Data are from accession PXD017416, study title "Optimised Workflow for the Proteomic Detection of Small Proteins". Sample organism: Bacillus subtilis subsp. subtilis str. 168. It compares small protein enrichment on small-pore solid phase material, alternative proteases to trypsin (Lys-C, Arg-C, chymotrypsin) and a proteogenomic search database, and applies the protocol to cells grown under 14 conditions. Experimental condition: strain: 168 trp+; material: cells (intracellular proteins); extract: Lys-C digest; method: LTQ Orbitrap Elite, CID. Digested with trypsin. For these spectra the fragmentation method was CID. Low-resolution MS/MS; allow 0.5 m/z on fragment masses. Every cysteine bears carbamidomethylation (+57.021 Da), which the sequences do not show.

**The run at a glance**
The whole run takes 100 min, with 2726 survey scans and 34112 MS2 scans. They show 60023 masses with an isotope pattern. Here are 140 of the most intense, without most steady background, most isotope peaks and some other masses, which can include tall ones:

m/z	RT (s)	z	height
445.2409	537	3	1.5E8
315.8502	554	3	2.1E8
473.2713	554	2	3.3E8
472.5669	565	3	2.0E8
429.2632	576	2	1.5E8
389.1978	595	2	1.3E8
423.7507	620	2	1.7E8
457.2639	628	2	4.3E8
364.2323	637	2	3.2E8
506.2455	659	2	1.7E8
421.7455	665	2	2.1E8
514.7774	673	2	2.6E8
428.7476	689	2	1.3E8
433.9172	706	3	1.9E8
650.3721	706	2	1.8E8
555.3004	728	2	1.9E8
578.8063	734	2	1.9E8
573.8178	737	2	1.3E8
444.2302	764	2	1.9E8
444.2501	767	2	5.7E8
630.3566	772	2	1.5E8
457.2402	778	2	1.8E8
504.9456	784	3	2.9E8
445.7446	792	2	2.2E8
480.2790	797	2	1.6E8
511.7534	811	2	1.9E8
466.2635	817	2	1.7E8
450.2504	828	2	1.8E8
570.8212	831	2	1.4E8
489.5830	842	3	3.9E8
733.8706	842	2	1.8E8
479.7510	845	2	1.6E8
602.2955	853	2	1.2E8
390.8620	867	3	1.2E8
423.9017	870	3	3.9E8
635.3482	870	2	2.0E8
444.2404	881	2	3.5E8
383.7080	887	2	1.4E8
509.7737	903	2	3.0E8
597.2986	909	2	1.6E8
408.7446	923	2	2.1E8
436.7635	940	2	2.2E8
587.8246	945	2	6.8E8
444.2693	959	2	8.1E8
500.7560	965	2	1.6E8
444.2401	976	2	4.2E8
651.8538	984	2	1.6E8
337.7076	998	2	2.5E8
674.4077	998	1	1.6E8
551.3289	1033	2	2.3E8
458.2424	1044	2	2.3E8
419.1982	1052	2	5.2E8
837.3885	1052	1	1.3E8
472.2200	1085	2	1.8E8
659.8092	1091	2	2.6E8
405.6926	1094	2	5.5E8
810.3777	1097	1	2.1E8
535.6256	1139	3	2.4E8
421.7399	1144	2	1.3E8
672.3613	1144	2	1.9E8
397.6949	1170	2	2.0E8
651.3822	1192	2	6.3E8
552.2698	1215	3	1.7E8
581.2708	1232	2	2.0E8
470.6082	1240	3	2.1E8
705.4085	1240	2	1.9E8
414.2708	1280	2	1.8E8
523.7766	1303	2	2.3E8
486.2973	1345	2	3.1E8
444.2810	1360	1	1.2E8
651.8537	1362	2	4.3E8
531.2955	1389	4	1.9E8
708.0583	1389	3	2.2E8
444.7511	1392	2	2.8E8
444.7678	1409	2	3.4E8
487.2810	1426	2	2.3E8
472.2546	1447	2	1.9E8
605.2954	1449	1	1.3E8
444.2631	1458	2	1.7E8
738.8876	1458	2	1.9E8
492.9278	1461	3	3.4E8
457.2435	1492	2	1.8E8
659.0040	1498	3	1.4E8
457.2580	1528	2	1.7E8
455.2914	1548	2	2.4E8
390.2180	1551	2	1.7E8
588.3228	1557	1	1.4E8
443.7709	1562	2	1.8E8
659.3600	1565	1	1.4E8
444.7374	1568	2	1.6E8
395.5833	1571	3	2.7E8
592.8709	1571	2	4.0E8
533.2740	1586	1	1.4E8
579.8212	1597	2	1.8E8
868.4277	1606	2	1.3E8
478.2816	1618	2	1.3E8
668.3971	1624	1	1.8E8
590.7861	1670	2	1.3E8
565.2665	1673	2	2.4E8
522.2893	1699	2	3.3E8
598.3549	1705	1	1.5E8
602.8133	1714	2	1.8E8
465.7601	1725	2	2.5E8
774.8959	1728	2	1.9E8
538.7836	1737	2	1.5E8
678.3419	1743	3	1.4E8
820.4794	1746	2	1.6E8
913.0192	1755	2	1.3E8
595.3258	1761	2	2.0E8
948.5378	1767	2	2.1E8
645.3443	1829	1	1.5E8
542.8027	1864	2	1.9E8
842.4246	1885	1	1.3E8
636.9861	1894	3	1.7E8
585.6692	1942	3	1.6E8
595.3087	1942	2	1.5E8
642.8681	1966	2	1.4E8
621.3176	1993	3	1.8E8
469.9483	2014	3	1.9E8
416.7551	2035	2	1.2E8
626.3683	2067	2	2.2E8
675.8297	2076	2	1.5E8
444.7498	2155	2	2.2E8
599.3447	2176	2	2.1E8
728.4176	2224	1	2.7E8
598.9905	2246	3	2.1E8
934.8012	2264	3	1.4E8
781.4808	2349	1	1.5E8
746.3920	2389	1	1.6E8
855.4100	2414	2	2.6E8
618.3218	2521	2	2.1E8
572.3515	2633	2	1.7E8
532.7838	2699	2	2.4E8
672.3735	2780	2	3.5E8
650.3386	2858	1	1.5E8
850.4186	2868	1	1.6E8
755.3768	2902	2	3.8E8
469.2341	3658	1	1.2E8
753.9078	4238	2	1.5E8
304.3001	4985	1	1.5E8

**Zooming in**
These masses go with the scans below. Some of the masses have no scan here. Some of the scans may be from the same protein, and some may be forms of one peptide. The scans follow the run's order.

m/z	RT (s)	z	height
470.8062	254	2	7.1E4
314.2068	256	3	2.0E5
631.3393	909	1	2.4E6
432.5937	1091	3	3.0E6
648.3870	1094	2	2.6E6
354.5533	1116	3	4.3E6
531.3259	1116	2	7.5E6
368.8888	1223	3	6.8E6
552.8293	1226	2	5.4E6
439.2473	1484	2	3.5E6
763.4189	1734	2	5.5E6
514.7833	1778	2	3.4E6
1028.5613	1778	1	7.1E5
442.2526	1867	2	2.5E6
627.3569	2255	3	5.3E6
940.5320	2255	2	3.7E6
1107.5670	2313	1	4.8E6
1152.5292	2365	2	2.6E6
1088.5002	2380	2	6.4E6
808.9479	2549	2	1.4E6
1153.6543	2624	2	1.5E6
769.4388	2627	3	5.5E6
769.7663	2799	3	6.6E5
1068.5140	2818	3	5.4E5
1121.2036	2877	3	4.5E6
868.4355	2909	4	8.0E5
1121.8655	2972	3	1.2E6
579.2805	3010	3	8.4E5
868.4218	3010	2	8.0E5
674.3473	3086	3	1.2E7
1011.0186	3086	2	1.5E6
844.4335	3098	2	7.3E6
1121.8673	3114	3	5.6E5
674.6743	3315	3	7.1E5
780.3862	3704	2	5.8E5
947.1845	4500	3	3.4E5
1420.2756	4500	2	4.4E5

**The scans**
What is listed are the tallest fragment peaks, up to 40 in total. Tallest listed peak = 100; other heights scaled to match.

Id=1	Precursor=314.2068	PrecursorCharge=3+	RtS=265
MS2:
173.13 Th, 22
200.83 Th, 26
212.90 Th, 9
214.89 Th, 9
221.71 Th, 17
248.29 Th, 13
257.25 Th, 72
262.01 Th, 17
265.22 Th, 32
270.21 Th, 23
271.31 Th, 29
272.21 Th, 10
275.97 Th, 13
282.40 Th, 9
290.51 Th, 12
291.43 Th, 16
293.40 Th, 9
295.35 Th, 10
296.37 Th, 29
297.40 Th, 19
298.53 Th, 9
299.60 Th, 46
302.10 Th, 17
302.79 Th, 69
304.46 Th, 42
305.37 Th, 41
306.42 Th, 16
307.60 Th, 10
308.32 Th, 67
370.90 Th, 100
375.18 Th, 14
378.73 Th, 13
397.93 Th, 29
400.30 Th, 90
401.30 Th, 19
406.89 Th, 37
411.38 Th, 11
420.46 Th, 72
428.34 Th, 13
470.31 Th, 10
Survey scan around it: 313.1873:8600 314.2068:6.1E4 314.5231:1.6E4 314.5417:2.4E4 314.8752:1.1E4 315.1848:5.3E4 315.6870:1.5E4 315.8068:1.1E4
Best match: TVRIAPRK (0.95)
From: Large ribosomal subunit protein uL22 (rplV, P42060)
Annotation: 302.79 y2; 400.30 y3; 370.90 y6++; 420.46 y7++; 200.83 b2; 308.32 prec-H2O+++; 401.30 y3 13C

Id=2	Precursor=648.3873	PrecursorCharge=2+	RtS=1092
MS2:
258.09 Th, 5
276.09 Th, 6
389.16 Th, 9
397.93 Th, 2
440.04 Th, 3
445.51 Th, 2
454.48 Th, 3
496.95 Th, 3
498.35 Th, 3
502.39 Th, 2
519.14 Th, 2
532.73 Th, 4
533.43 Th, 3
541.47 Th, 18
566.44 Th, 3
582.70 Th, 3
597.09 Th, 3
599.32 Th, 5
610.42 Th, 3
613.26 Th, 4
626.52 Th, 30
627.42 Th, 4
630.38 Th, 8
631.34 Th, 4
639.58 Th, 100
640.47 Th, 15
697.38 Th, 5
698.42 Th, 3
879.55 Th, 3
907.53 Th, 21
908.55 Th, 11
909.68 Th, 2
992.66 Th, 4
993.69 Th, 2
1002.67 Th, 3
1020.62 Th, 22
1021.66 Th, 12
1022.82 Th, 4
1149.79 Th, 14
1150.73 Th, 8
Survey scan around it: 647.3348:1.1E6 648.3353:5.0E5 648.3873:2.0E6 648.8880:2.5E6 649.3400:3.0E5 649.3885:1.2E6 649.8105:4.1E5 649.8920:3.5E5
Best match: LTPRAASPIIEK (0.99)
From: Large ribosomal subunit protein uL22 (rplV, P42060)
Annotation: 276.09 y2; 389.16 y3; 502.39 y4; 599.32 y5; 541.47 y10++; 610.42 b6; 697.38 b7; 907.53 b9; 1020.62 b10; 1149.79 b11; 258.09 y2-H2O; 1002.67 b10-H2O; 879.55 a9; 992.66 a10; 639.58 prec-H2O++; 908.55 b9 13C; 1021.66 b10 13C; 1150.73 b11 13C

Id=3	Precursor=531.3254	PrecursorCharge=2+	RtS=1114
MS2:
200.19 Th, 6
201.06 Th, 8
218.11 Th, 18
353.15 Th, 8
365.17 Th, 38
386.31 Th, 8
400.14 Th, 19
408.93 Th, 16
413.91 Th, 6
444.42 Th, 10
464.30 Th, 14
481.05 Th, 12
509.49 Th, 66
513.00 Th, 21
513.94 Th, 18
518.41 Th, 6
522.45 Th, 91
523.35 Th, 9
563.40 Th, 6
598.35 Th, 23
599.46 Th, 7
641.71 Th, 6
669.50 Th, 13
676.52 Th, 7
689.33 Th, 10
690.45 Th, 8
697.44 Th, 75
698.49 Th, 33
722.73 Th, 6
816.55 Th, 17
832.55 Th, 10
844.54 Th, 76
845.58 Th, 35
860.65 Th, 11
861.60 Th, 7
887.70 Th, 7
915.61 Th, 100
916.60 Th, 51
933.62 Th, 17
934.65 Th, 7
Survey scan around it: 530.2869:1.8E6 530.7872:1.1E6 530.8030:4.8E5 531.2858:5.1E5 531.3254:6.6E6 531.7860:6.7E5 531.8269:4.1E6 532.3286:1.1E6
Best match: TQRVLVFAK (0.99)
From: Large ribosomal subunit protein uL1 (rplA, Q06797)
Annotation: 218.11 y2; 365.17 y3; 464.30 y4; 676.52 y6; 832.55 y7; 481.05 y8++; 386.31 b3; 598.35 b5; 697.44 b6; 844.54 b7; 915.61 b8; 200.19 y2-H2O; 201.06 y2-NH3; 816.55 a7; 522.45 prec-H2O++; 599.46 b5 13C; 698.49 b6 13C; 845.58 b7 13C; 916.60 b8 13C

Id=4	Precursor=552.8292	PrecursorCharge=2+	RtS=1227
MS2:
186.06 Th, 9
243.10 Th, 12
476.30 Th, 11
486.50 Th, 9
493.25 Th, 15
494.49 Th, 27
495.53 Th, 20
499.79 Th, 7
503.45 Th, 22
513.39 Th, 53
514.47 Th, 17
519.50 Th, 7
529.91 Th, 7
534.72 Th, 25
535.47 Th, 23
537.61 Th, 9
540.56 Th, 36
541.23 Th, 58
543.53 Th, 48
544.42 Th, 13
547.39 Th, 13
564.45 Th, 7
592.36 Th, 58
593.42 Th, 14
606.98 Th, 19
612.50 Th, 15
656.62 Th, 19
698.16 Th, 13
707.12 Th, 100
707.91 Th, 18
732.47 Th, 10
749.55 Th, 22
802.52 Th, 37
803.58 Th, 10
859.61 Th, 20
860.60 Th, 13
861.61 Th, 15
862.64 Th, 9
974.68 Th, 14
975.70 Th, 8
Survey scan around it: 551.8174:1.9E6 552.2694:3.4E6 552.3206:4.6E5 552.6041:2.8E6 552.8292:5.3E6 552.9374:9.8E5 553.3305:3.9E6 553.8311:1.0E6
Best match: AGNIHVPIGKV (0.99)
From: Large ribosomal subunit protein uL1 (rplA, Q06797)
Annotation: 513.39 y5; 612.50 y6; 749.55 y7; 862.64 y8; 243.10 b3; 493.25 b5; 592.36 b6; 802.52 b8; 859.61 b9; 494.49 b10++; 732.47 y7-NH3; 476.30 b5-NH3; 564.45 a6; 543.53 prec-H2O++; 514.47 y5 13C; 593.42 b6 13C; 803.58 b8 13C; 860.60 b9 13C

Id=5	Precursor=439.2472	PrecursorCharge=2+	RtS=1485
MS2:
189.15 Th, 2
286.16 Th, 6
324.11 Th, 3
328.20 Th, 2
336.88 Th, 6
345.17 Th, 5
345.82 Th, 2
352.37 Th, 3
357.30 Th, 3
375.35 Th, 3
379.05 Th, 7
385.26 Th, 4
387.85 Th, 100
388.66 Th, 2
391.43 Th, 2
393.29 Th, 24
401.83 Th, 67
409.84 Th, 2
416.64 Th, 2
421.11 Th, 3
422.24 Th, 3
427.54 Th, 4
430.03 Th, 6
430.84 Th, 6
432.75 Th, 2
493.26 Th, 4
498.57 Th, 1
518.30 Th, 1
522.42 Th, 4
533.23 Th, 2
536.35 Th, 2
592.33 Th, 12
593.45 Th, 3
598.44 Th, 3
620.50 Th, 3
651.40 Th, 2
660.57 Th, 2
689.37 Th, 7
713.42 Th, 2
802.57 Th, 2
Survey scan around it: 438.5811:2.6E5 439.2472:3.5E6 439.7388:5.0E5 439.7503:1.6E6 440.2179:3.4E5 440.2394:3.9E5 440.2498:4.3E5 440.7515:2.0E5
Compared with scan 4, the neutral mass is about 227.16 Da lighter. The peaks in common include that scan's b5 and b6. Moved by the same mass: that scan's y5 to 286.16 (y3 here), y6 to 385.26 (y4 here), y7 to 522.42 (y5 here).
Best match: AGNIHVPIG (0.99)
From: Large ribosomal subunit protein uL1 (rplA, Q06797)
Annotation: 189.15 y2; 286.16 y3; 385.26 y4; 522.42 y5; 375.35 y7++; 493.26 b5; 592.33 b6; 689.37 b7; 401.83 b8++; 593.45 b6 13C

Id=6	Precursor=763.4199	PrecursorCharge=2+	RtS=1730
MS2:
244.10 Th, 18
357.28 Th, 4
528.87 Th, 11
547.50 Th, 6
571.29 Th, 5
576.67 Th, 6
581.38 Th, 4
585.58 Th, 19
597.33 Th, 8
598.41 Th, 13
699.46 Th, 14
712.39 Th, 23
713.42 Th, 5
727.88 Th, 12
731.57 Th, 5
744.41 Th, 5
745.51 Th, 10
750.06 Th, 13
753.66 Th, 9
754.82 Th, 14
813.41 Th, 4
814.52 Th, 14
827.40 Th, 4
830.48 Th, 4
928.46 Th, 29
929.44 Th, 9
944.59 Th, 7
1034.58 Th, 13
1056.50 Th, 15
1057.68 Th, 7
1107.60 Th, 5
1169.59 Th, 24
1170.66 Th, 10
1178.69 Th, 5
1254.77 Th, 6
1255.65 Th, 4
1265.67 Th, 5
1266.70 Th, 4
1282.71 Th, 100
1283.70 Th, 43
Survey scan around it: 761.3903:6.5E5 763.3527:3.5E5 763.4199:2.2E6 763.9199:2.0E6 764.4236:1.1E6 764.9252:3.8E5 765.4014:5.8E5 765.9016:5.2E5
Best match: NRINVDTDQIIPK (0.99)
From: 3-isopropylmalate dehydratase small subunit (leuD, P94568)
Annotation: 244.10 y2; 357.28 y3; 598.41 y5; 814.52 y7; 597.33 b5; 712.39 b6; 813.41 b7; 928.46 b8; 1056.50 b9; 528.87 b9++; 1169.59 b10; 585.58 b10++; 1282.71 b11; 581.38 y5-NH3; 1265.67 b11-NH3; 1254.77 a11; 1057.68 b9 13C; 1170.66 b10 13C; 1266.70 b11-NH3 13C; 1283.70 b11 13C

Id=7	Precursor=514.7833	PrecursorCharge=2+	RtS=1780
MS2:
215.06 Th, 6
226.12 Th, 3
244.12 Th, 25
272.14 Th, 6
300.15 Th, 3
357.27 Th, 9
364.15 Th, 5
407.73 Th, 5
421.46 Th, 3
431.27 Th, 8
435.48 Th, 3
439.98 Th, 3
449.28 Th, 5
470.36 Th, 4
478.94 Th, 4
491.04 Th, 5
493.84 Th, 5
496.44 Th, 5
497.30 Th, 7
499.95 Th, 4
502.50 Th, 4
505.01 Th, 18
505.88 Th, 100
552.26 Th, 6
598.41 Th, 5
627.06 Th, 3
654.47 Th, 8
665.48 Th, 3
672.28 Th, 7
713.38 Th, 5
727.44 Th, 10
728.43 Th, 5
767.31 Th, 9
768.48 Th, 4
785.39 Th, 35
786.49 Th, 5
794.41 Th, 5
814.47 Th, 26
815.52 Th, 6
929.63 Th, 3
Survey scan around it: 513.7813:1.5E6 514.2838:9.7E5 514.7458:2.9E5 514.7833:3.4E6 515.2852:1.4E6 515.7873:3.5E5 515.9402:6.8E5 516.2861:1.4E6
Compared with scan 6, the neutral mass is about 497.27 Da lighter. Recurring here: scan 6's y2, y3, y5 and y7. Shifted by that mass: that scan's b6 to 215.06 (b2 here), b8 to 431.27 (b4 here), b10 to 672.28 (b6 here), b11 to 785.39 (b7 here).
Best match: VDTDQIIPK (0.99)
From: 3-isopropylmalate dehydratase small subunit (leuD, P94568)
Annotation: 244.12 y2; 357.27 y3; 470.36 y4; 598.41 y5; 713.38 y6; 814.47 y7; 407.73 y7++; 929.63 y8; 215.06 b2; 431.27 b4; 672.28 b6; 785.39 b7; 226.12 y2-H2O; 767.31 b7-H2O; 505.88 prec-H2O++; 786.49 b7 13C; 815.52 y7 13C

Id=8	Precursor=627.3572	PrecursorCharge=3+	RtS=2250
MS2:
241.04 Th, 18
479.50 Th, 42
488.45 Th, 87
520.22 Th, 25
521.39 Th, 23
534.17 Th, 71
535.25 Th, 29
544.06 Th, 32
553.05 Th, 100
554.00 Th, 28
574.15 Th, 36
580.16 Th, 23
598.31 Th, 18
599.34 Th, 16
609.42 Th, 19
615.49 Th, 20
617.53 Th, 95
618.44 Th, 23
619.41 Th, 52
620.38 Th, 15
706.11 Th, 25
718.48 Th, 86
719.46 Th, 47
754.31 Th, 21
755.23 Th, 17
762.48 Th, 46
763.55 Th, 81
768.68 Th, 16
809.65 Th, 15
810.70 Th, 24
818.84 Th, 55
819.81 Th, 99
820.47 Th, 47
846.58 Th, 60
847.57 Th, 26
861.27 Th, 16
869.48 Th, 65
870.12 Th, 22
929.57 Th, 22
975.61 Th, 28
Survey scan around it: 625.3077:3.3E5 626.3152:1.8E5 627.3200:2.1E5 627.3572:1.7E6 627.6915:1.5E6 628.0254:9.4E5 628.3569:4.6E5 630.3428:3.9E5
Against scan 6, this peptide measures about 354.22 Da heavier. The peaks in common include that scan's y5. Shifted by that mass, divided by the ion's charge: that scan's b9++ to 706.11 (b13++ here), b10++ to 762.48 (b14++ here).
Best match: AAVLNRINVDTDQIIPK (0.99)
From: 3-isopropylmalate dehydratase small subunit (leuD, P94568)
Annotation: 598.31 y5; 929.57 y8; 763.55 y13++; 819.81 y14++; 869.48 y15++; 580.16 y15+++; 534.17 b10++; 706.11 b13++; 762.48 b14++; 818.84 b15++

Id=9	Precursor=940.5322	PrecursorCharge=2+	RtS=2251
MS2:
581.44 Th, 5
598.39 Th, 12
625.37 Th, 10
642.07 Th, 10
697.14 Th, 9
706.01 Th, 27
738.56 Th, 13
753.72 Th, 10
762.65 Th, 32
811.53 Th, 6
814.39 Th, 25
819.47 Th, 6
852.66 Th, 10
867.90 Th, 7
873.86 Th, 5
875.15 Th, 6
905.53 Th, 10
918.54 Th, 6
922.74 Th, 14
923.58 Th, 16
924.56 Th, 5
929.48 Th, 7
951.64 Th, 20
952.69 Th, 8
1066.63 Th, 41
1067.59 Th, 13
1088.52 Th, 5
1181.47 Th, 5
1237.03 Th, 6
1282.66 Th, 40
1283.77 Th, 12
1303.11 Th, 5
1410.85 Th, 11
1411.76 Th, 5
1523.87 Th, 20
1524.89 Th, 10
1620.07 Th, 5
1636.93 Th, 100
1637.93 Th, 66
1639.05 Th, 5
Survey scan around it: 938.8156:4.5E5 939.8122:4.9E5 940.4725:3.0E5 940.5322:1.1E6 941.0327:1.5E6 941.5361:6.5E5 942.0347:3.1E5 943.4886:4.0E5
Same neutral mass as scan 8, at another charge and at about the same time. Shared peaks include scan 8's b13++, b14++, y5 and y8.
Best match: AAVLNRINVDTDQIIPK (0.99)
From: 3-isopropylmalate dehydratase small subunit (leuD, P94568)
Annotation: 598.39 y5; 814.39 y7; 929.48 y8; 625.37 b6; 738.56 b7; 852.66 b8; 951.64 b9; 1066.63 b10; 1282.66 b12; 642.07 b12++; 1410.85 b13; 706.01 b13++; 1523.87 b14; 762.65 b14++; 1636.93 b15; 581.44 y5-NH3; 923.58 a9; 952.69 b9 13C; 1067.59 b10 13C; 1283.77 b12 13C; 1524.89 b14 13C; 1637.93 b15 13C

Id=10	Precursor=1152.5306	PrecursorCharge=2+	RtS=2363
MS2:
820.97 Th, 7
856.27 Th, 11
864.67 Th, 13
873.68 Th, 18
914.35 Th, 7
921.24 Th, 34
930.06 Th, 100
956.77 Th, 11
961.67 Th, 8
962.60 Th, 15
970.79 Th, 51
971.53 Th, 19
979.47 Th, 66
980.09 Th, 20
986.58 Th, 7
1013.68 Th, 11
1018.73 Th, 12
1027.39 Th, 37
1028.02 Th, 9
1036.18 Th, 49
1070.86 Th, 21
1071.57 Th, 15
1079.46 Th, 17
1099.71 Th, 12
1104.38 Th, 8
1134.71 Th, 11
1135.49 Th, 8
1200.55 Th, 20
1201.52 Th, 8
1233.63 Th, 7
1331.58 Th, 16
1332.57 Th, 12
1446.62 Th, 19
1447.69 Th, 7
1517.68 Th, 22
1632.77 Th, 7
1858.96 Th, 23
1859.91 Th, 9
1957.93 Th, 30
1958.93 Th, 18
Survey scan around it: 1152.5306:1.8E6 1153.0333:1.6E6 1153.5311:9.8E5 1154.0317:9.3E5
Best match: SAIANAEHNYEMDANNLVISQ (0.99)
From: Large ribosomal subunit protein uL22 (rplV, P42060)
Annotation: 1233.63 y11; 1071.57 b10; 1200.55 b11; 1331.58 b12; 1446.62 b13; 1517.68 b14; 873.68 b16++; 1858.96 b17; 930.06 b17++; 1957.93 b18; 979.47 b18++; 1036.18 b19++; 1201.52 b11 13C; 1332.57 b12 13C; 1447.69 b13 13C; 1859.91 b17 13C; 1958.93 b18 13C

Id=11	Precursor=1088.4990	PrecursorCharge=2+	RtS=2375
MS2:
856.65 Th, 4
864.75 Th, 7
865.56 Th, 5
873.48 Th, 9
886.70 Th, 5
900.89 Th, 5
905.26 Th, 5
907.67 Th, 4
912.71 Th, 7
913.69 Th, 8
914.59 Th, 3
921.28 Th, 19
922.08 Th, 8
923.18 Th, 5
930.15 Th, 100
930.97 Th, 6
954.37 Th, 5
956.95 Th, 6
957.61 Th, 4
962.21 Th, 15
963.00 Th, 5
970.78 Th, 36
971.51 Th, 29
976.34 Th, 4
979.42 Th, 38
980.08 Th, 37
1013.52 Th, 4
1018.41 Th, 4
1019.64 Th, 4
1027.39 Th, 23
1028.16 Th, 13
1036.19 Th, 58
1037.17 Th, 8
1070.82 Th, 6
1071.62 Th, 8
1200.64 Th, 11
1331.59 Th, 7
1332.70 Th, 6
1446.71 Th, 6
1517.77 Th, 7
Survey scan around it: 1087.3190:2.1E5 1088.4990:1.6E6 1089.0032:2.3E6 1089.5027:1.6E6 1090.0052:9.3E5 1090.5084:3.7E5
Compared with scan 10, the neutral mass is about 128.06 Da lighter. Recurring here: scan 10's b10, b11, b12, b13, b14, b16++, b17++ and b18++.
Best match: SAIANAEHNYEMDANNLVIS (0.90)
From: Large ribosomal subunit protein uL22 (rplV, P42060)
Annotation: 1071.62 b10; 1200.64 b11; 1331.59 b12; 1446.71 b13; 1517.77 b14; 873.48 b16++; 930.15 b17++; 979.42 b18++; 1036.19 b19++ or y19-H2O++; 1332.70 b12 13C

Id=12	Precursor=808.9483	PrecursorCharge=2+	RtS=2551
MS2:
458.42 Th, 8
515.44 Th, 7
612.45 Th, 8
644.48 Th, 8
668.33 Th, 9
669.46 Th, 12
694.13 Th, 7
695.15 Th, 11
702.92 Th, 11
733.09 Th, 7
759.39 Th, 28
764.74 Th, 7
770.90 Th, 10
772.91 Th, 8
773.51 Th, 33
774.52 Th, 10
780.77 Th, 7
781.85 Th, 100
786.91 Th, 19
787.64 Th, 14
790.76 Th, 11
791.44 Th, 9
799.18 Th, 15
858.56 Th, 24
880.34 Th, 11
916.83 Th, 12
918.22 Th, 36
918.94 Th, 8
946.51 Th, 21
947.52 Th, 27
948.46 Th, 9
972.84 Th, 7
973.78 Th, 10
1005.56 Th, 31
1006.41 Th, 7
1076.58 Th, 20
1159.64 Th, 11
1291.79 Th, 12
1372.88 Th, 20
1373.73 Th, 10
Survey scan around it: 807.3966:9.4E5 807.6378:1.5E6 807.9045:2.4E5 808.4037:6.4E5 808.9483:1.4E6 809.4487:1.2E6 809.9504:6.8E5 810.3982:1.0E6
Best match: LVISQAFVDEGPTLK (0.99)
From: Large ribosomal subunit protein uL22 (rplV, P42060)
Annotation: 458.42 y4; 515.44 y5; 644.48 y6; 759.39 y7; 1005.56 y9; 1076.58 y10; 1291.79 y12; 702.92 y13++; 612.45 b6; 1159.64 b11; 694.13 y13-H2O++; 858.56 b8 or y8; 1006.41 y9 13C

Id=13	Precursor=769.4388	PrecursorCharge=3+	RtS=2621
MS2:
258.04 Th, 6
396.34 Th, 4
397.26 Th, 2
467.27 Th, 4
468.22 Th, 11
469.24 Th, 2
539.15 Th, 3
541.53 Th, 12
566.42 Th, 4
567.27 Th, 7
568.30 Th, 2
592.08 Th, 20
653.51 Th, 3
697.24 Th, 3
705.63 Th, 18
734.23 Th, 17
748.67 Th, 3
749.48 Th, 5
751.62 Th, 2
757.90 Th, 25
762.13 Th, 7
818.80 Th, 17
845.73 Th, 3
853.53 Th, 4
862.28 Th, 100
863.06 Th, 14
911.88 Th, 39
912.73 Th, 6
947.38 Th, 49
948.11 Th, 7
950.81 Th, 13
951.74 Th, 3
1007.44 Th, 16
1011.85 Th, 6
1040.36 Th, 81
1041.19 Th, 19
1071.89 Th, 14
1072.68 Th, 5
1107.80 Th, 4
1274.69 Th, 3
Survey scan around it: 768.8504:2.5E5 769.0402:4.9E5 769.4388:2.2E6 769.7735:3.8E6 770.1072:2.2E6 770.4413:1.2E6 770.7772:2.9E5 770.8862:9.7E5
Best match: QVGEAVSILNLTPRAASPIIEK (0.99)
From: Large ribosomal subunit protein uL22 (rplV, P42060)
Annotation: 541.53 y10++; 592.08 y11++; 705.63 y13++; 762.13 y14++; 818.80 y15++; 862.28 y16++; 911.88 y17++; 947.38 y18++; 1011.85 y19++; 1040.36 y20++; 258.04 y2-H2O; 467.27 b5-H2O; 468.22 b5-NH3; 566.42 b6-H2O; 567.27 b6-NH3; 950.81 b19-H2O++; 1071.89 b21-H2O++; 1007.44 b20-H2O++ or b20-NH3++; 469.24 b5-NH3 13C; 568.30 b6-NH3 13C

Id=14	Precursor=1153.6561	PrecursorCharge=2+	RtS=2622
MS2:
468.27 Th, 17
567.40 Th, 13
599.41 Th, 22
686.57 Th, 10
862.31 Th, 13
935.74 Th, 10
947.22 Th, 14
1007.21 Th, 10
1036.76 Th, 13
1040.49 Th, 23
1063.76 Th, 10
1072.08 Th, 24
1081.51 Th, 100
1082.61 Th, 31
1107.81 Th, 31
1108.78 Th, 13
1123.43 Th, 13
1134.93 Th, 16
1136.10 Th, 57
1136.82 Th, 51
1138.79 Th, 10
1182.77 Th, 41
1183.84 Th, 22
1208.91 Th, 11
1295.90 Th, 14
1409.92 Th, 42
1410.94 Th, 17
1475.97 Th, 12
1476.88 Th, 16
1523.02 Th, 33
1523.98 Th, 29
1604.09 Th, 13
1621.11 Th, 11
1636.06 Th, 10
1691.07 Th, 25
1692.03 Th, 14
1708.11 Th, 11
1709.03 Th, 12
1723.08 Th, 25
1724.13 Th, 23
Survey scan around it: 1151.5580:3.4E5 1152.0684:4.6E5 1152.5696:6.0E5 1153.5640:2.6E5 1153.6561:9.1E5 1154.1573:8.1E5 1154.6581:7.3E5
The same neutral mass as scan 13, at another charge and at about the same time. The peaks in common include that scan's y16++, y18++ and y20++.
Best match: QVGEAVSILNLTPRAASPIIEK (0.99)
From: Large ribosomal subunit protein uL22 (rplV, P42060)
Annotation: 599.41 y5; 686.57 y6; 1182.77 y11; 1295.90 y12; 1409.92 y13; 1523.02 y14; 1636.06 y15; 1723.08 y16; 862.31 y16++; 947.22 y18++; 1040.49 y20++; 1621.11 b16; 1708.11 b17; 1063.76 y10-H2O; 468.27 b5-NH3; 567.40 b6-NH3; 1691.07 b17-NH3; 1183.84 y11 13C; 1410.94 y13 13C; 1523.98 y14 13C; 1692.03 b17-NH3 13C; 1709.03 b17 13C; 1724.13 y16 13C

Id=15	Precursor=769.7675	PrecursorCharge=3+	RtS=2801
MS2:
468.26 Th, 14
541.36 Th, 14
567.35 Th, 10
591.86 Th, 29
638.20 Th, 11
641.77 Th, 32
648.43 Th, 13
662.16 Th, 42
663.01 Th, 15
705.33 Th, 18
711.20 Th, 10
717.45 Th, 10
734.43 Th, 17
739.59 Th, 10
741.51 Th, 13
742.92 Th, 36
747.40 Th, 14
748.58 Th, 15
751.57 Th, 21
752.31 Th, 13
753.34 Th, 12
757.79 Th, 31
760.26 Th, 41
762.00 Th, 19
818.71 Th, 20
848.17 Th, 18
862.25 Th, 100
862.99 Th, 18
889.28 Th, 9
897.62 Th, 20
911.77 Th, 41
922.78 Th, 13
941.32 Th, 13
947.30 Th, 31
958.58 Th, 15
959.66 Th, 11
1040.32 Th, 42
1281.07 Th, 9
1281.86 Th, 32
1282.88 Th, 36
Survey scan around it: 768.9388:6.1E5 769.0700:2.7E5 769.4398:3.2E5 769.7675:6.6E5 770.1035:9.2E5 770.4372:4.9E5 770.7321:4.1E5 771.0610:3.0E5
Against scan 14, this peptide measures about 0.98 Da heavier. Shared peaks include that scan's y16++, y18++ and y20++.
Best match: Q[+0.9840]VGEAVSILNLTPRAASPIIEK (0.65); else QVGEAVSILNLTPRAASPIIEK isolated at M+1 (0.25)
From: Large ribosomal subunit protein uL22 (rplV, P42060)
Annotation for the first candidate: 541.36 y10++; 591.86 y11++; 648.43 y12++; 705.33 y13++; 762.00 y14++; 818.71 y15++; 862.25 y16++; 911.77 y17++; 947.30 y18++; 1040.32 y20++; 662.16 b13++; 468.26 b5-H2O; 567.35 b6-H2O

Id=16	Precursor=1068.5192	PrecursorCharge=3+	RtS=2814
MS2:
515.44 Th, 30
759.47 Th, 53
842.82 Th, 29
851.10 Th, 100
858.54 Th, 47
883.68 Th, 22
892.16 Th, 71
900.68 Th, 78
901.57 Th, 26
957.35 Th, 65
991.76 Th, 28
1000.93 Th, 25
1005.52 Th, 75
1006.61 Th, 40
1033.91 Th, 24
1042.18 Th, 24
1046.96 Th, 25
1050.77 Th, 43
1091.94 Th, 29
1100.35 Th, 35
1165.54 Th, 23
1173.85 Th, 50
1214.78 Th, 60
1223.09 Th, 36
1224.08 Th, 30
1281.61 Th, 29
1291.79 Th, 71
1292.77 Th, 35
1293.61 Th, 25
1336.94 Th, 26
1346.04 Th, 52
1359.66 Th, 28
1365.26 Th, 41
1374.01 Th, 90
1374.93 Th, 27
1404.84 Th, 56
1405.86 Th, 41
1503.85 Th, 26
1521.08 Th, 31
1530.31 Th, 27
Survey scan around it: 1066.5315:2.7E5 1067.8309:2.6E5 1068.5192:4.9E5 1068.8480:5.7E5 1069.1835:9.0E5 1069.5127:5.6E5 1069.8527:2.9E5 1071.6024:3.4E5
Relative to scan 12, the neutral mass is about 1586.65 Da heavier. Shared peaks include that scan's y5, y7, y9 and y12.
Best match: IANAEHNYEMDANNLVISQAFVDEGPTLK (0.90)
From: Large ribosomal subunit protein uL22 (rplV, P42060)
Annotation: 515.44 y5; 759.47 y7; 858.54 y8; 1005.52 y9; 1291.79 y12; 1404.84 y13; 1503.85 y14; 1359.66 b12; 851.10 b15++; 900.68 b16++; 957.35 b17++; 1000.93 b18++; 1100.35 b20++; 1173.85 b21++; 1223.09 b22++; 1374.01 b25++; 991.76 b18-H2O++; 1006.61 y9 13C; 1292.77 y12 13C; 1405.86 y13 13C

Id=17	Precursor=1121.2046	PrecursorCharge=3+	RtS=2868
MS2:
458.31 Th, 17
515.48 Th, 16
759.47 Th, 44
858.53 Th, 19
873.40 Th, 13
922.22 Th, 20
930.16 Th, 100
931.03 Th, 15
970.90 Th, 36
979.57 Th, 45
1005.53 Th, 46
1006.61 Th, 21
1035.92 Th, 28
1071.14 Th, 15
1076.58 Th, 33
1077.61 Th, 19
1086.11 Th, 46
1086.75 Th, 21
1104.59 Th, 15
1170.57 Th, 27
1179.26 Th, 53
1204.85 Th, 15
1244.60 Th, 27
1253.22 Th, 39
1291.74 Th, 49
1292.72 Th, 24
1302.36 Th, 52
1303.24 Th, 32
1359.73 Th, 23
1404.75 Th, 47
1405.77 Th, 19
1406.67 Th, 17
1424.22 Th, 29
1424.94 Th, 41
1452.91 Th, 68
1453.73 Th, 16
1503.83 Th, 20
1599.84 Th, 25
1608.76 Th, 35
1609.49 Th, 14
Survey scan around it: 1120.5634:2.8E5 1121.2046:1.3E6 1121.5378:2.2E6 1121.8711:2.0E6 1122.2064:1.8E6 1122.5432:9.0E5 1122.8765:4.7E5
Relative to scan 16, the neutral mass is about 158.06 Da heavier. The peaks in common include that scan's y5, y7, y8, y9, y12, y13 and y14. Moved by the same mass, divided by the ion's charge: scan 16's b15++ to 930.16 (b17++ here), b16++ to 979.57 (b18++ here), b17++ to 1035.92 (b19++ here), b20++ to 1179.26 (b22++ here), b22++ to 1302.36 (b24++ here).
Best match: SAIANAEHNYEMDANNLVISQAFVDEGPTLK (0.90)
From: Large ribosomal subunit protein uL22 (rplV, P42060)
Annotation: 458.31 y4; 515.48 y5; 759.47 y7; 858.53 y8; 1005.53 y9; 1076.58 y10; 1291.74 y12; 1404.75 y13; 1503.83 y14; 873.40 b16++; 930.16 b17++; 979.57 b18++; 1035.92 b19++; 1179.26 b22++; 1302.36 b24++; 1359.73 b25++; 1424.22 b26++; 1452.91 b27++; 1006.61 y9 13C; 1077.61 y10 13C; 1292.72 y12 13C; 1405.77 y13 13C

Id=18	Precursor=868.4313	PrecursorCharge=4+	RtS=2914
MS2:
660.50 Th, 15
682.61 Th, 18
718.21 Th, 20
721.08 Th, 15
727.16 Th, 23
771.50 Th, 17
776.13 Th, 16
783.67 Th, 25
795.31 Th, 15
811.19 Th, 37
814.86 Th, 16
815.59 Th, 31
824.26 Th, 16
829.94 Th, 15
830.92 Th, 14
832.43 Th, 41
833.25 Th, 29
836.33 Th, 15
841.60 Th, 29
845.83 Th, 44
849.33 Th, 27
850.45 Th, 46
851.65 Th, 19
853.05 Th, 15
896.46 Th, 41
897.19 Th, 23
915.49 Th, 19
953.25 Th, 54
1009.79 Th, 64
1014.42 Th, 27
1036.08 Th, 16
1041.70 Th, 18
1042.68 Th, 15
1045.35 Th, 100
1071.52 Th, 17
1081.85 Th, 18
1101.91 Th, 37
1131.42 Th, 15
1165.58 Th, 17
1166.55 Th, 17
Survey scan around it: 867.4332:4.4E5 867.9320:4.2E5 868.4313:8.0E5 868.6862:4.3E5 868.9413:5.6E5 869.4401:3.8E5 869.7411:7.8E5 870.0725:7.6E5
Best match: THESDTGSPEVQ[+0.9840]IAILTDSINNLNEHLRTHK (0.20); else THESDTGSPEVQIAILTDSINNLNEHLRTHK isolated at M+1 (0.10)
From: Small ribosomal subunit protein uS15 (rpsO, P21473), if the peptide is right
Annotation for the first candidate: 896.46 y15++; 953.25 y16++; 1009.79 y17++; 1045.35 y18++; 1101.91 y19++; 811.19 y21+++

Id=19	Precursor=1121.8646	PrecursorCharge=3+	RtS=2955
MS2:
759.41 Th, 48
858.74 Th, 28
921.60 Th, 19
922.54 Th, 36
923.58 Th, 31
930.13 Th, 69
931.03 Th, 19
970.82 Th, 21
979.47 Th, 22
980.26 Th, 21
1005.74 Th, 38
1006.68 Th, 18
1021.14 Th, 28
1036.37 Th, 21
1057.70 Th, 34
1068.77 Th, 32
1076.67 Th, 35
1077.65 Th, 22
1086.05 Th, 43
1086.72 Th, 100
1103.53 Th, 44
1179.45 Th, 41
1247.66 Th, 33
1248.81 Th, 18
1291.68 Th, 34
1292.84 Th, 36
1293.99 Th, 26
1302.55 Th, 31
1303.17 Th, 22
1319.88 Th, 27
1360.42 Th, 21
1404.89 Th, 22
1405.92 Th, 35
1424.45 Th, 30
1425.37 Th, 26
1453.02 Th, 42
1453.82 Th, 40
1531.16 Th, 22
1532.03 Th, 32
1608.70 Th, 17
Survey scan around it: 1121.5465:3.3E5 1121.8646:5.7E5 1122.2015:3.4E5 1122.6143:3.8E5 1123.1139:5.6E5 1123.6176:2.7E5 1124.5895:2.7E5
Best match: SAIANAEHNYEMDANN[+0.9840]LVISQAFVDEGPTLK isolated at M+1 (0.45); else SAIANAEHNYEMDANNLVISQ[+0.9840]AFVDEGPTLK isolated at M+1 (0.40)
From: Large ribosomal subunit protein uL22 (rplV, P42060)
Annotation for the first candidate: 759.41 y7; 858.74 y8; 1005.74 y9; 1076.67 y10; 1291.68 y12; 1404.89 y13; 1036.37 b19++; 1179.45 b22++; 1302.55 b24++; 1360.42 b25++; 1608.70 b30++; 921.60 b17-H2O++; 1006.68 y9 13C; 1077.65 y10 13C

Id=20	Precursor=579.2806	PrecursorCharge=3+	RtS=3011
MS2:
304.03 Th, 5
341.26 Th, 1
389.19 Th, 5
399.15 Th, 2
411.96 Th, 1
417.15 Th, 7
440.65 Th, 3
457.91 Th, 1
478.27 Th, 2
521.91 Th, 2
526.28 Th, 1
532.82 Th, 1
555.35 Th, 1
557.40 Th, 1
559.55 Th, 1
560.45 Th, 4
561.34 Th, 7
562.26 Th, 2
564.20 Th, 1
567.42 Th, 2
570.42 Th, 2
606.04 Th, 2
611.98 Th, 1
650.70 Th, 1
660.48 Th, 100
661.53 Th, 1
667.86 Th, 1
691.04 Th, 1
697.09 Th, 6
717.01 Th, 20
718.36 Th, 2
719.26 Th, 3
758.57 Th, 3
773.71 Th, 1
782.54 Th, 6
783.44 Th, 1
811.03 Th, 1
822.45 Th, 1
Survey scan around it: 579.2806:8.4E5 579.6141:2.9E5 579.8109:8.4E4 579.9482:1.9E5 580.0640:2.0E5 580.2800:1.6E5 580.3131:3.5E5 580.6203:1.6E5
Best match: N[+0.9840]GMLPIRMPYDNWK (0.98)
From: 3-isopropylmalate dehydratase small subunit (leuD, P94568)
Annotation: 660.48 y10++; 440.65 y10+++; 717.01 y11++; 782.54 y12++; 304.03 b3; 417.15 b4; 389.19 a4

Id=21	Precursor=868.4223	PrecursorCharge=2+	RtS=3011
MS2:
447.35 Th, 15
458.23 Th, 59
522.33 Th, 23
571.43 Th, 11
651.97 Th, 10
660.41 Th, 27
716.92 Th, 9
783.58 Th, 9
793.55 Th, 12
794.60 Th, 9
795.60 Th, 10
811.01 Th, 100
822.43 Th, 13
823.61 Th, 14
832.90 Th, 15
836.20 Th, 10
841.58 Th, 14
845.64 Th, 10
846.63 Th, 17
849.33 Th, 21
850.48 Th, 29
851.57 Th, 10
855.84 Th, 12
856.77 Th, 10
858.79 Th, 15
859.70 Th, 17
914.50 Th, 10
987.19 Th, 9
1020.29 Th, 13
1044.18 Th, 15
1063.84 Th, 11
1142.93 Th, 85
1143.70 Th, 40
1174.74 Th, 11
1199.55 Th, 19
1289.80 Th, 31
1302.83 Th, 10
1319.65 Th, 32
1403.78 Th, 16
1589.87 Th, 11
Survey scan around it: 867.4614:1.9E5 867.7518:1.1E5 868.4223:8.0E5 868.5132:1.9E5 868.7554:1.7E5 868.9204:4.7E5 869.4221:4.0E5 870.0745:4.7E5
Best match: N[+0.9840]GMLPIRMPYDNWK (0.98)
From: 3-isopropylmalate dehydratase small subunit (leuD, P94568)
Annotation: 447.35 y3; 822.43 y6; 1319.65 y10; 660.41 y10++; 716.92 y11++; 811.01 y13++; 783.58 b7; 914.50 b8; 1174.74 b10; 1289.80 b11; 1403.78 b12; 1589.87 b13; 795.60 b13++; 859.70 prec-H2O++

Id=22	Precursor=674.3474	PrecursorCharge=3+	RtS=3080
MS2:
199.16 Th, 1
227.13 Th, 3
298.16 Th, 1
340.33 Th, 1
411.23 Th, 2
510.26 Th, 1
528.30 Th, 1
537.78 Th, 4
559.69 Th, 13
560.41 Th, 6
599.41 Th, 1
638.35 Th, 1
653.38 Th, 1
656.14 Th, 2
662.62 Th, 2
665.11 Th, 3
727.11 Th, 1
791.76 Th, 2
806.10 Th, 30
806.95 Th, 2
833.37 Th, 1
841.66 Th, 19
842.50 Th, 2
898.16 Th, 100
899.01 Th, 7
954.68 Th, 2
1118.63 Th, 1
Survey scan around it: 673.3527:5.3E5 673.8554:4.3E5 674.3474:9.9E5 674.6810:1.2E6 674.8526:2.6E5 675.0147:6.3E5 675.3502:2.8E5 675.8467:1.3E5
Best match: IIIAPSFADIFHQNCFK (0.90)
From: 3-isopropylmalate dehydratase small subunit (leuD, P94568)
Annotation: 806.10 y13++; 537.78 y13+++; 841.66 y14++; 898.16 y15++; 954.68 y16++; 227.13 b2

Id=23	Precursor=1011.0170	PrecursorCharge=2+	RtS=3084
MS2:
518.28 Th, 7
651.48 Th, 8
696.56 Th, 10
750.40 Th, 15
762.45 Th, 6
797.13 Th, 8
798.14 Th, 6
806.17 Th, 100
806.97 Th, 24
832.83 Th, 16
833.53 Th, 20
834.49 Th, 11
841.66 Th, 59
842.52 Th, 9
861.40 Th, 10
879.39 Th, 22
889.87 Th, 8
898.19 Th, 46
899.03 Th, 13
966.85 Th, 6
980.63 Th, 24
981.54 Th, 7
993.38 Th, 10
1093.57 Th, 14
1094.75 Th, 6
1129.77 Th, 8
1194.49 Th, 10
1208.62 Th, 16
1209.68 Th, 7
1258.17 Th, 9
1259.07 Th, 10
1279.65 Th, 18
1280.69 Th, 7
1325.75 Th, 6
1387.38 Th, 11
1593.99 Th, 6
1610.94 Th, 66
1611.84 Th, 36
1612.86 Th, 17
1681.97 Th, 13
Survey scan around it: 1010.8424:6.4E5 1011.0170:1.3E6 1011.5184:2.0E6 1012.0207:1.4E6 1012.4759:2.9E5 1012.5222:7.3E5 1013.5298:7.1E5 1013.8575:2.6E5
The same neutral mass as scan 22, in a different charge state and at about the same time. The peaks in common include scan 22's y13++, y14++ and y15++.
Best match: IIIAPSFADIFHQNCFK (0.99)
From: 3-isopropylmalate dehydratase small subunit (leuD, P94568)
Annotation: 696.56 y5; 833.53 y6; 980.63 y7; 1093.57 y8; 1208.62 y9; 1279.65 y10; 1610.94 y13; 806.17 y13++; 1681.97 y14; 841.66 y14++; 898.19 y15++; 1325.75 b12; 1593.99 y13-NH3; 797.13 y13-H2O++; 832.83 y14-H2O++; 834.49 y6 13C; 981.54 y7 13C; 1094.75 y8 13C; 1209.68 y9 13C; 1280.69 y10 13C; 1611.84 y13 13C

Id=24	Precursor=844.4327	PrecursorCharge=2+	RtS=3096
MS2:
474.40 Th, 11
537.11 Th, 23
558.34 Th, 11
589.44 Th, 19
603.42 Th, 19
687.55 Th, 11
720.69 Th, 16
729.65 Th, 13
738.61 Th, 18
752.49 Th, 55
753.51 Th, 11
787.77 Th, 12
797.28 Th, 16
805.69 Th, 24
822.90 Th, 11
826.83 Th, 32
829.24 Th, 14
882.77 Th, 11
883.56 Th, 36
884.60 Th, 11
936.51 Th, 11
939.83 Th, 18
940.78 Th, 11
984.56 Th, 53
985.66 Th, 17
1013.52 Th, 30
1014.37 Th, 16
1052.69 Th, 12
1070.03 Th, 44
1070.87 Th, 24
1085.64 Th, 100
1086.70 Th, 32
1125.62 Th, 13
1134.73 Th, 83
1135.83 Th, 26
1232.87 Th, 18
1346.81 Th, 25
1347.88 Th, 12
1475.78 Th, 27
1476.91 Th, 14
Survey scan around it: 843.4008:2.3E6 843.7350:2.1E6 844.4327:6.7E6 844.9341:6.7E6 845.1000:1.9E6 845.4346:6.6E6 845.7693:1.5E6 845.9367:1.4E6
Best match: LVENFTTMYDTILK (0.99)
From: Large ribosomal subunit protein uL1 (rplA, Q06797)
Annotation: 474.40 y4; 589.44 y5; 752.49 y6; 883.56 y7; 984.56 y8; 1085.64 y9; 1346.81 y11; 1475.78 y12; 738.61 y12++; 603.42 b5; 936.51 b8; 687.55 b6-NH3; 753.51 y6 13C; 884.60 y7 13C; 985.66 y8 13C; 1086.70 y9 13C; 1347.88 y11 13C; 1476.91 y12 13C

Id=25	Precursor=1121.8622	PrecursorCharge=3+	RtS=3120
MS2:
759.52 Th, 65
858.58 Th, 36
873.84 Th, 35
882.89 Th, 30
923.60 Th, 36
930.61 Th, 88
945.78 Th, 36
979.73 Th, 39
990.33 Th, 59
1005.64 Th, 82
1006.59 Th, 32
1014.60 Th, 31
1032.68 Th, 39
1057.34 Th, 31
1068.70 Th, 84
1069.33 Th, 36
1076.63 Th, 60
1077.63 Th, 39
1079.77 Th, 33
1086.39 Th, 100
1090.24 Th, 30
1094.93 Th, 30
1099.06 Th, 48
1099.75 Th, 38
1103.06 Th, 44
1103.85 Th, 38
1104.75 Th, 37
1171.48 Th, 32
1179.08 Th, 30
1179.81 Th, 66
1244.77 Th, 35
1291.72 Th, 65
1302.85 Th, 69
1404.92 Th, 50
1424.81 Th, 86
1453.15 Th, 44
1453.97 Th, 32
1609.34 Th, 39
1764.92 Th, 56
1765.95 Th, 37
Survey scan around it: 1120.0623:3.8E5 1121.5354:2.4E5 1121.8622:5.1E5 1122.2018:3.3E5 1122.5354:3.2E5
Best match: SAIAN[+0.9840]AEHNYEMDANNLVISQAFVDEGPTLK isolated at M+1 (0.85)
From: Large ribosomal subunit protein uL22 (rplV, P42060)
Annotation: 759.52 y7; 858.58 y8; 1005.64 y9; 1076.63 y10; 1291.72 y12; 1404.92 y13; 945.78 y25+++; 873.84 b16++; 930.61 b17++; 1179.81 b22++; 1302.85 b24++; 1424.81 b26++; 1453.15 b27++ or y26++; 1006.59 y9 13C; 1077.63 y10 13C

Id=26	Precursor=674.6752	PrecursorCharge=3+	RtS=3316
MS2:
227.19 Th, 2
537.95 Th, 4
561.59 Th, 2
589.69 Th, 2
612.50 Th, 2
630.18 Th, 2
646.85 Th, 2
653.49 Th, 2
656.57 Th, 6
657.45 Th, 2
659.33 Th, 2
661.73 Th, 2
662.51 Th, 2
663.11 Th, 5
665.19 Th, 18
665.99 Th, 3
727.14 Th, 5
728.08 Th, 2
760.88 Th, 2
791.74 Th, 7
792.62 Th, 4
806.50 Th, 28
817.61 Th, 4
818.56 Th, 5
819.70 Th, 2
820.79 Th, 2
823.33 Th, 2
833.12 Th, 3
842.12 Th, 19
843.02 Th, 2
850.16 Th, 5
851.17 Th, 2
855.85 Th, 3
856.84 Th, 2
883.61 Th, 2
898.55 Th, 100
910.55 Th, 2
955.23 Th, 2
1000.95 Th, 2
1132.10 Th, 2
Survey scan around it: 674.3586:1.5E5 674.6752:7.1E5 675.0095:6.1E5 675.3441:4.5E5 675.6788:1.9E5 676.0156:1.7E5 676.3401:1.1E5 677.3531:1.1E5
Best match: IIIAPSFADIFHQ[+0.9840]NCFK (0.45); else IIIAPSFADIFHQN[+0.9840]CFK (0.35)
From: 3-isopropylmalate dehydratase small subunit (leuD, P94568), if the peptide is right
Annotation for the first candidate: 806.50 y13++; 537.95 y13+++; 842.12 y14++; 898.55 y15++; 227.19 b2; 833.12 y14-H2O++; 910.55 b9-H2O; 855.85 b15-H2O++

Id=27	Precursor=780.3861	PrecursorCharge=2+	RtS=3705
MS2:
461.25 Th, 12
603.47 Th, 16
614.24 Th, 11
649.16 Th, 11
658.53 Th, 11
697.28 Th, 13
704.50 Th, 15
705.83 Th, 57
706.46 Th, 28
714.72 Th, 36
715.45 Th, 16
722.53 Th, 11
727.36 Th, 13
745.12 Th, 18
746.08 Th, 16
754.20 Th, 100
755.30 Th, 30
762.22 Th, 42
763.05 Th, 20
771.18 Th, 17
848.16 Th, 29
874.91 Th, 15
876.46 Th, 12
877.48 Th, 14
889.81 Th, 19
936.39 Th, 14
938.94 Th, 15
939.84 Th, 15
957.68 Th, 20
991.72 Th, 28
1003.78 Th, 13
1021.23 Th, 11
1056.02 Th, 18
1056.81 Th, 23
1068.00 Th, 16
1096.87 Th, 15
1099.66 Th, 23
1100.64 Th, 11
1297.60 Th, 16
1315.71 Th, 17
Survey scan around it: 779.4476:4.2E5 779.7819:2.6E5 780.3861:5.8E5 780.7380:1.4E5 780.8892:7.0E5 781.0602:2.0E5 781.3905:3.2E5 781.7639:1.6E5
Relative to scan 24, this peptide measures about 128.09 Da lighter. Shared peaks include that scan's b5. Shifted by that mass: scan 24's y5 to 461.25 (y4 here), y9 to 957.68 (y8 here).
Best match: LVENFTTMYDTIL (0.99)
From: Large ribosomal subunit protein uL1 (rplA, Q06797)
Annotation: 461.25 y4; 957.68 y8; 603.47 b5; 704.50 b6; 1099.66 b9; 1315.71 b11; 1297.60 b11-H2O; 1100.64 b9 13C

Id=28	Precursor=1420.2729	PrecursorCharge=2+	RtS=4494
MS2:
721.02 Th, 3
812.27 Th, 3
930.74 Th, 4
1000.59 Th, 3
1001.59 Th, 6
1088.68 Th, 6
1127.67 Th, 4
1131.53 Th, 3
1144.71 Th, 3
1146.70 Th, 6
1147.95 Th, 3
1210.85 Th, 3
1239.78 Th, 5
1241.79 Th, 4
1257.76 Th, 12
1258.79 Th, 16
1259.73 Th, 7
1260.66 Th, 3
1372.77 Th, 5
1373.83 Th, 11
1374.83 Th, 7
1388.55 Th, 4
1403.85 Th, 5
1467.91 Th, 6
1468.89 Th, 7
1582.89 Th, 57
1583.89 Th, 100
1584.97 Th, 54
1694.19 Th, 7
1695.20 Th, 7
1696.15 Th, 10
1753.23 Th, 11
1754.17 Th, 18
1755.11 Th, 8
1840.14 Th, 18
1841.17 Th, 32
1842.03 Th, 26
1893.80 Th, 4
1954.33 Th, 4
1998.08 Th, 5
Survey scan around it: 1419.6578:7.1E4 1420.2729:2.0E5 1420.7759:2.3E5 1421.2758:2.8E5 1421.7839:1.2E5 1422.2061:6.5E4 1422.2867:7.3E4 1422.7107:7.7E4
Best match: AALFDQLAGISGIPILLDTSDPEEIIK (0.90)
From: NAD-dependent malic enzyme 1 (mleA, P54572)
Annotation: 930.74 y8; 1146.70 y10; 1372.77 y12; 1582.89 y14; 1696.15 y15; 1753.23 y16; 1840.14 y17; 1000.59 b10; 1144.71 b12; 1257.76 b13; 1694.19 b17; 1241.79 y11-H2O; 1468.89 y13-NH3; 1088.68 y21-H2O++; 1127.67 b12-NH3; 1239.78 b13-H2O; 1695.20 b17 13C

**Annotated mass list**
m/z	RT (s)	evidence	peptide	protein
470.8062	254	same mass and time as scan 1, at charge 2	TVRIAPRK	rplV
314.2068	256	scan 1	TVRIAPRK	rplV
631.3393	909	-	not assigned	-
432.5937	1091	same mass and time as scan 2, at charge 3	LTPRAASPIIEK	rplV
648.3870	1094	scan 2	LTPRAASPIIEK	rplV
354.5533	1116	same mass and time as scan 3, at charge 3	TQRVLVFAK	rplA
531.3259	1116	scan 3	TQRVLVFAK	rplA
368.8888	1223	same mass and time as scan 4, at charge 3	AGNIHVPIGKV	rplA
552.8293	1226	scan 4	AGNIHVPIGKV	rplA
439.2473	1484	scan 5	AGNIHVPIG	rplA
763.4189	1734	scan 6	NRINVDTDQIIPK	leuD
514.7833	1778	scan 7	VDTDQIIPK	leuD
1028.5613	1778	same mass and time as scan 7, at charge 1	VDTDQIIPK	leuD
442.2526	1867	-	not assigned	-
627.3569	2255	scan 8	AAVLNRINVDTDQIIPK	leuD
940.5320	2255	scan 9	AAVLNRINVDTDQIIPK	leuD
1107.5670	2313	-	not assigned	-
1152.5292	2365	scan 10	SAIANAEHNYEMDANNLVISQ	rplV
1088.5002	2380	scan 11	SAIANAEHNYEMDANNLVIS	rplV
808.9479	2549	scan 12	LVISQAFVDEGPTLK	rplV
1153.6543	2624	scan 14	QVGEAVSILNLTPRAASPIIEK	rplV
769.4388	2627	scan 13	QVGEAVSILNLTPRAASPIIEK	rplV
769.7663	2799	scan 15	Q[+0.9840]VGEAVSILNLTPRAASPIIEK (uncertain)	rplV
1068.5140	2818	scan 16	IANAEHNYEMDANNLVISQAFVDEGPTLK	rplV
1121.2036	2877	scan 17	SAIANAEHNYEMDANNLVISQAFVDEGPTLK	rplV
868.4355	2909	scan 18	THESDTGSPEVQ[+0.9840]IAILTDSINNLNEHLRTHK (only a guess)	rpsO, if the peptide is right
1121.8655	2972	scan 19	SAIANAEHNYEMDANN[+0.9840]LVISQAFVDEGPTLK isolated at M+1 (uncertain)	rplV
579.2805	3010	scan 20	N[+0.9840]GMLPIRMPYDNWK	leuD
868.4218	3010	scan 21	N[+0.9840]GMLPIRMPYDNWK	leuD
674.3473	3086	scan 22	IIIAPSFADIFHQNCFK	leuD
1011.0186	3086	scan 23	IIIAPSFADIFHQNCFK	leuD
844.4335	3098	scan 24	LVENFTTMYDTILK	rplA
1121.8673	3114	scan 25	SAIAN[+0.9840]AEHNYEMDANNLVISQAFVDEGPTLK isolated at M+1	rplV
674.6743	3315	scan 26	IIIAPSFADIFHQ[+0.9840]NCFK (only a guess)	leuD, if the peptide is right
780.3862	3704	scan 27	LVENFTTMYDTIL	rplA
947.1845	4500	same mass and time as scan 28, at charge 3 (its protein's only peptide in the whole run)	AALFDQLAGISGIPILLDTSDPEEIIK	mleA (rests on one peptide)
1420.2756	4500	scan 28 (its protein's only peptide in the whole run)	AALFDQLAGISGIPILLDTSDPEEIIK	mleA (rests on one peptide)

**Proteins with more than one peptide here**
- Scans 1, 2, 10, 11, 12, 13, 14, 15, 16, 17, 19 and 25: 8 peptides of Large ribosomal subunit protein uL22 (rplV, P42060). These scans cover residues 9-16, 28-49 and 53-83 of its 113 residues.
- Scans 3, 4, 5, 24 and 27: 5 peptides of Large ribosomal subunit protein uL1 (rplA, Q06797). These scans cover residues 72-80, 168-178 and 185-198 of its 232 residues.
- Scans 6, 7, 8, 9, 20, 21, 22 and 23: 5 peptides of 3-isopropylmalate dehydratase small subunit (leuD, P94568). These scans cover residues 11-27 and 97-127 of its 199 residues. Scan 26 may belong here too.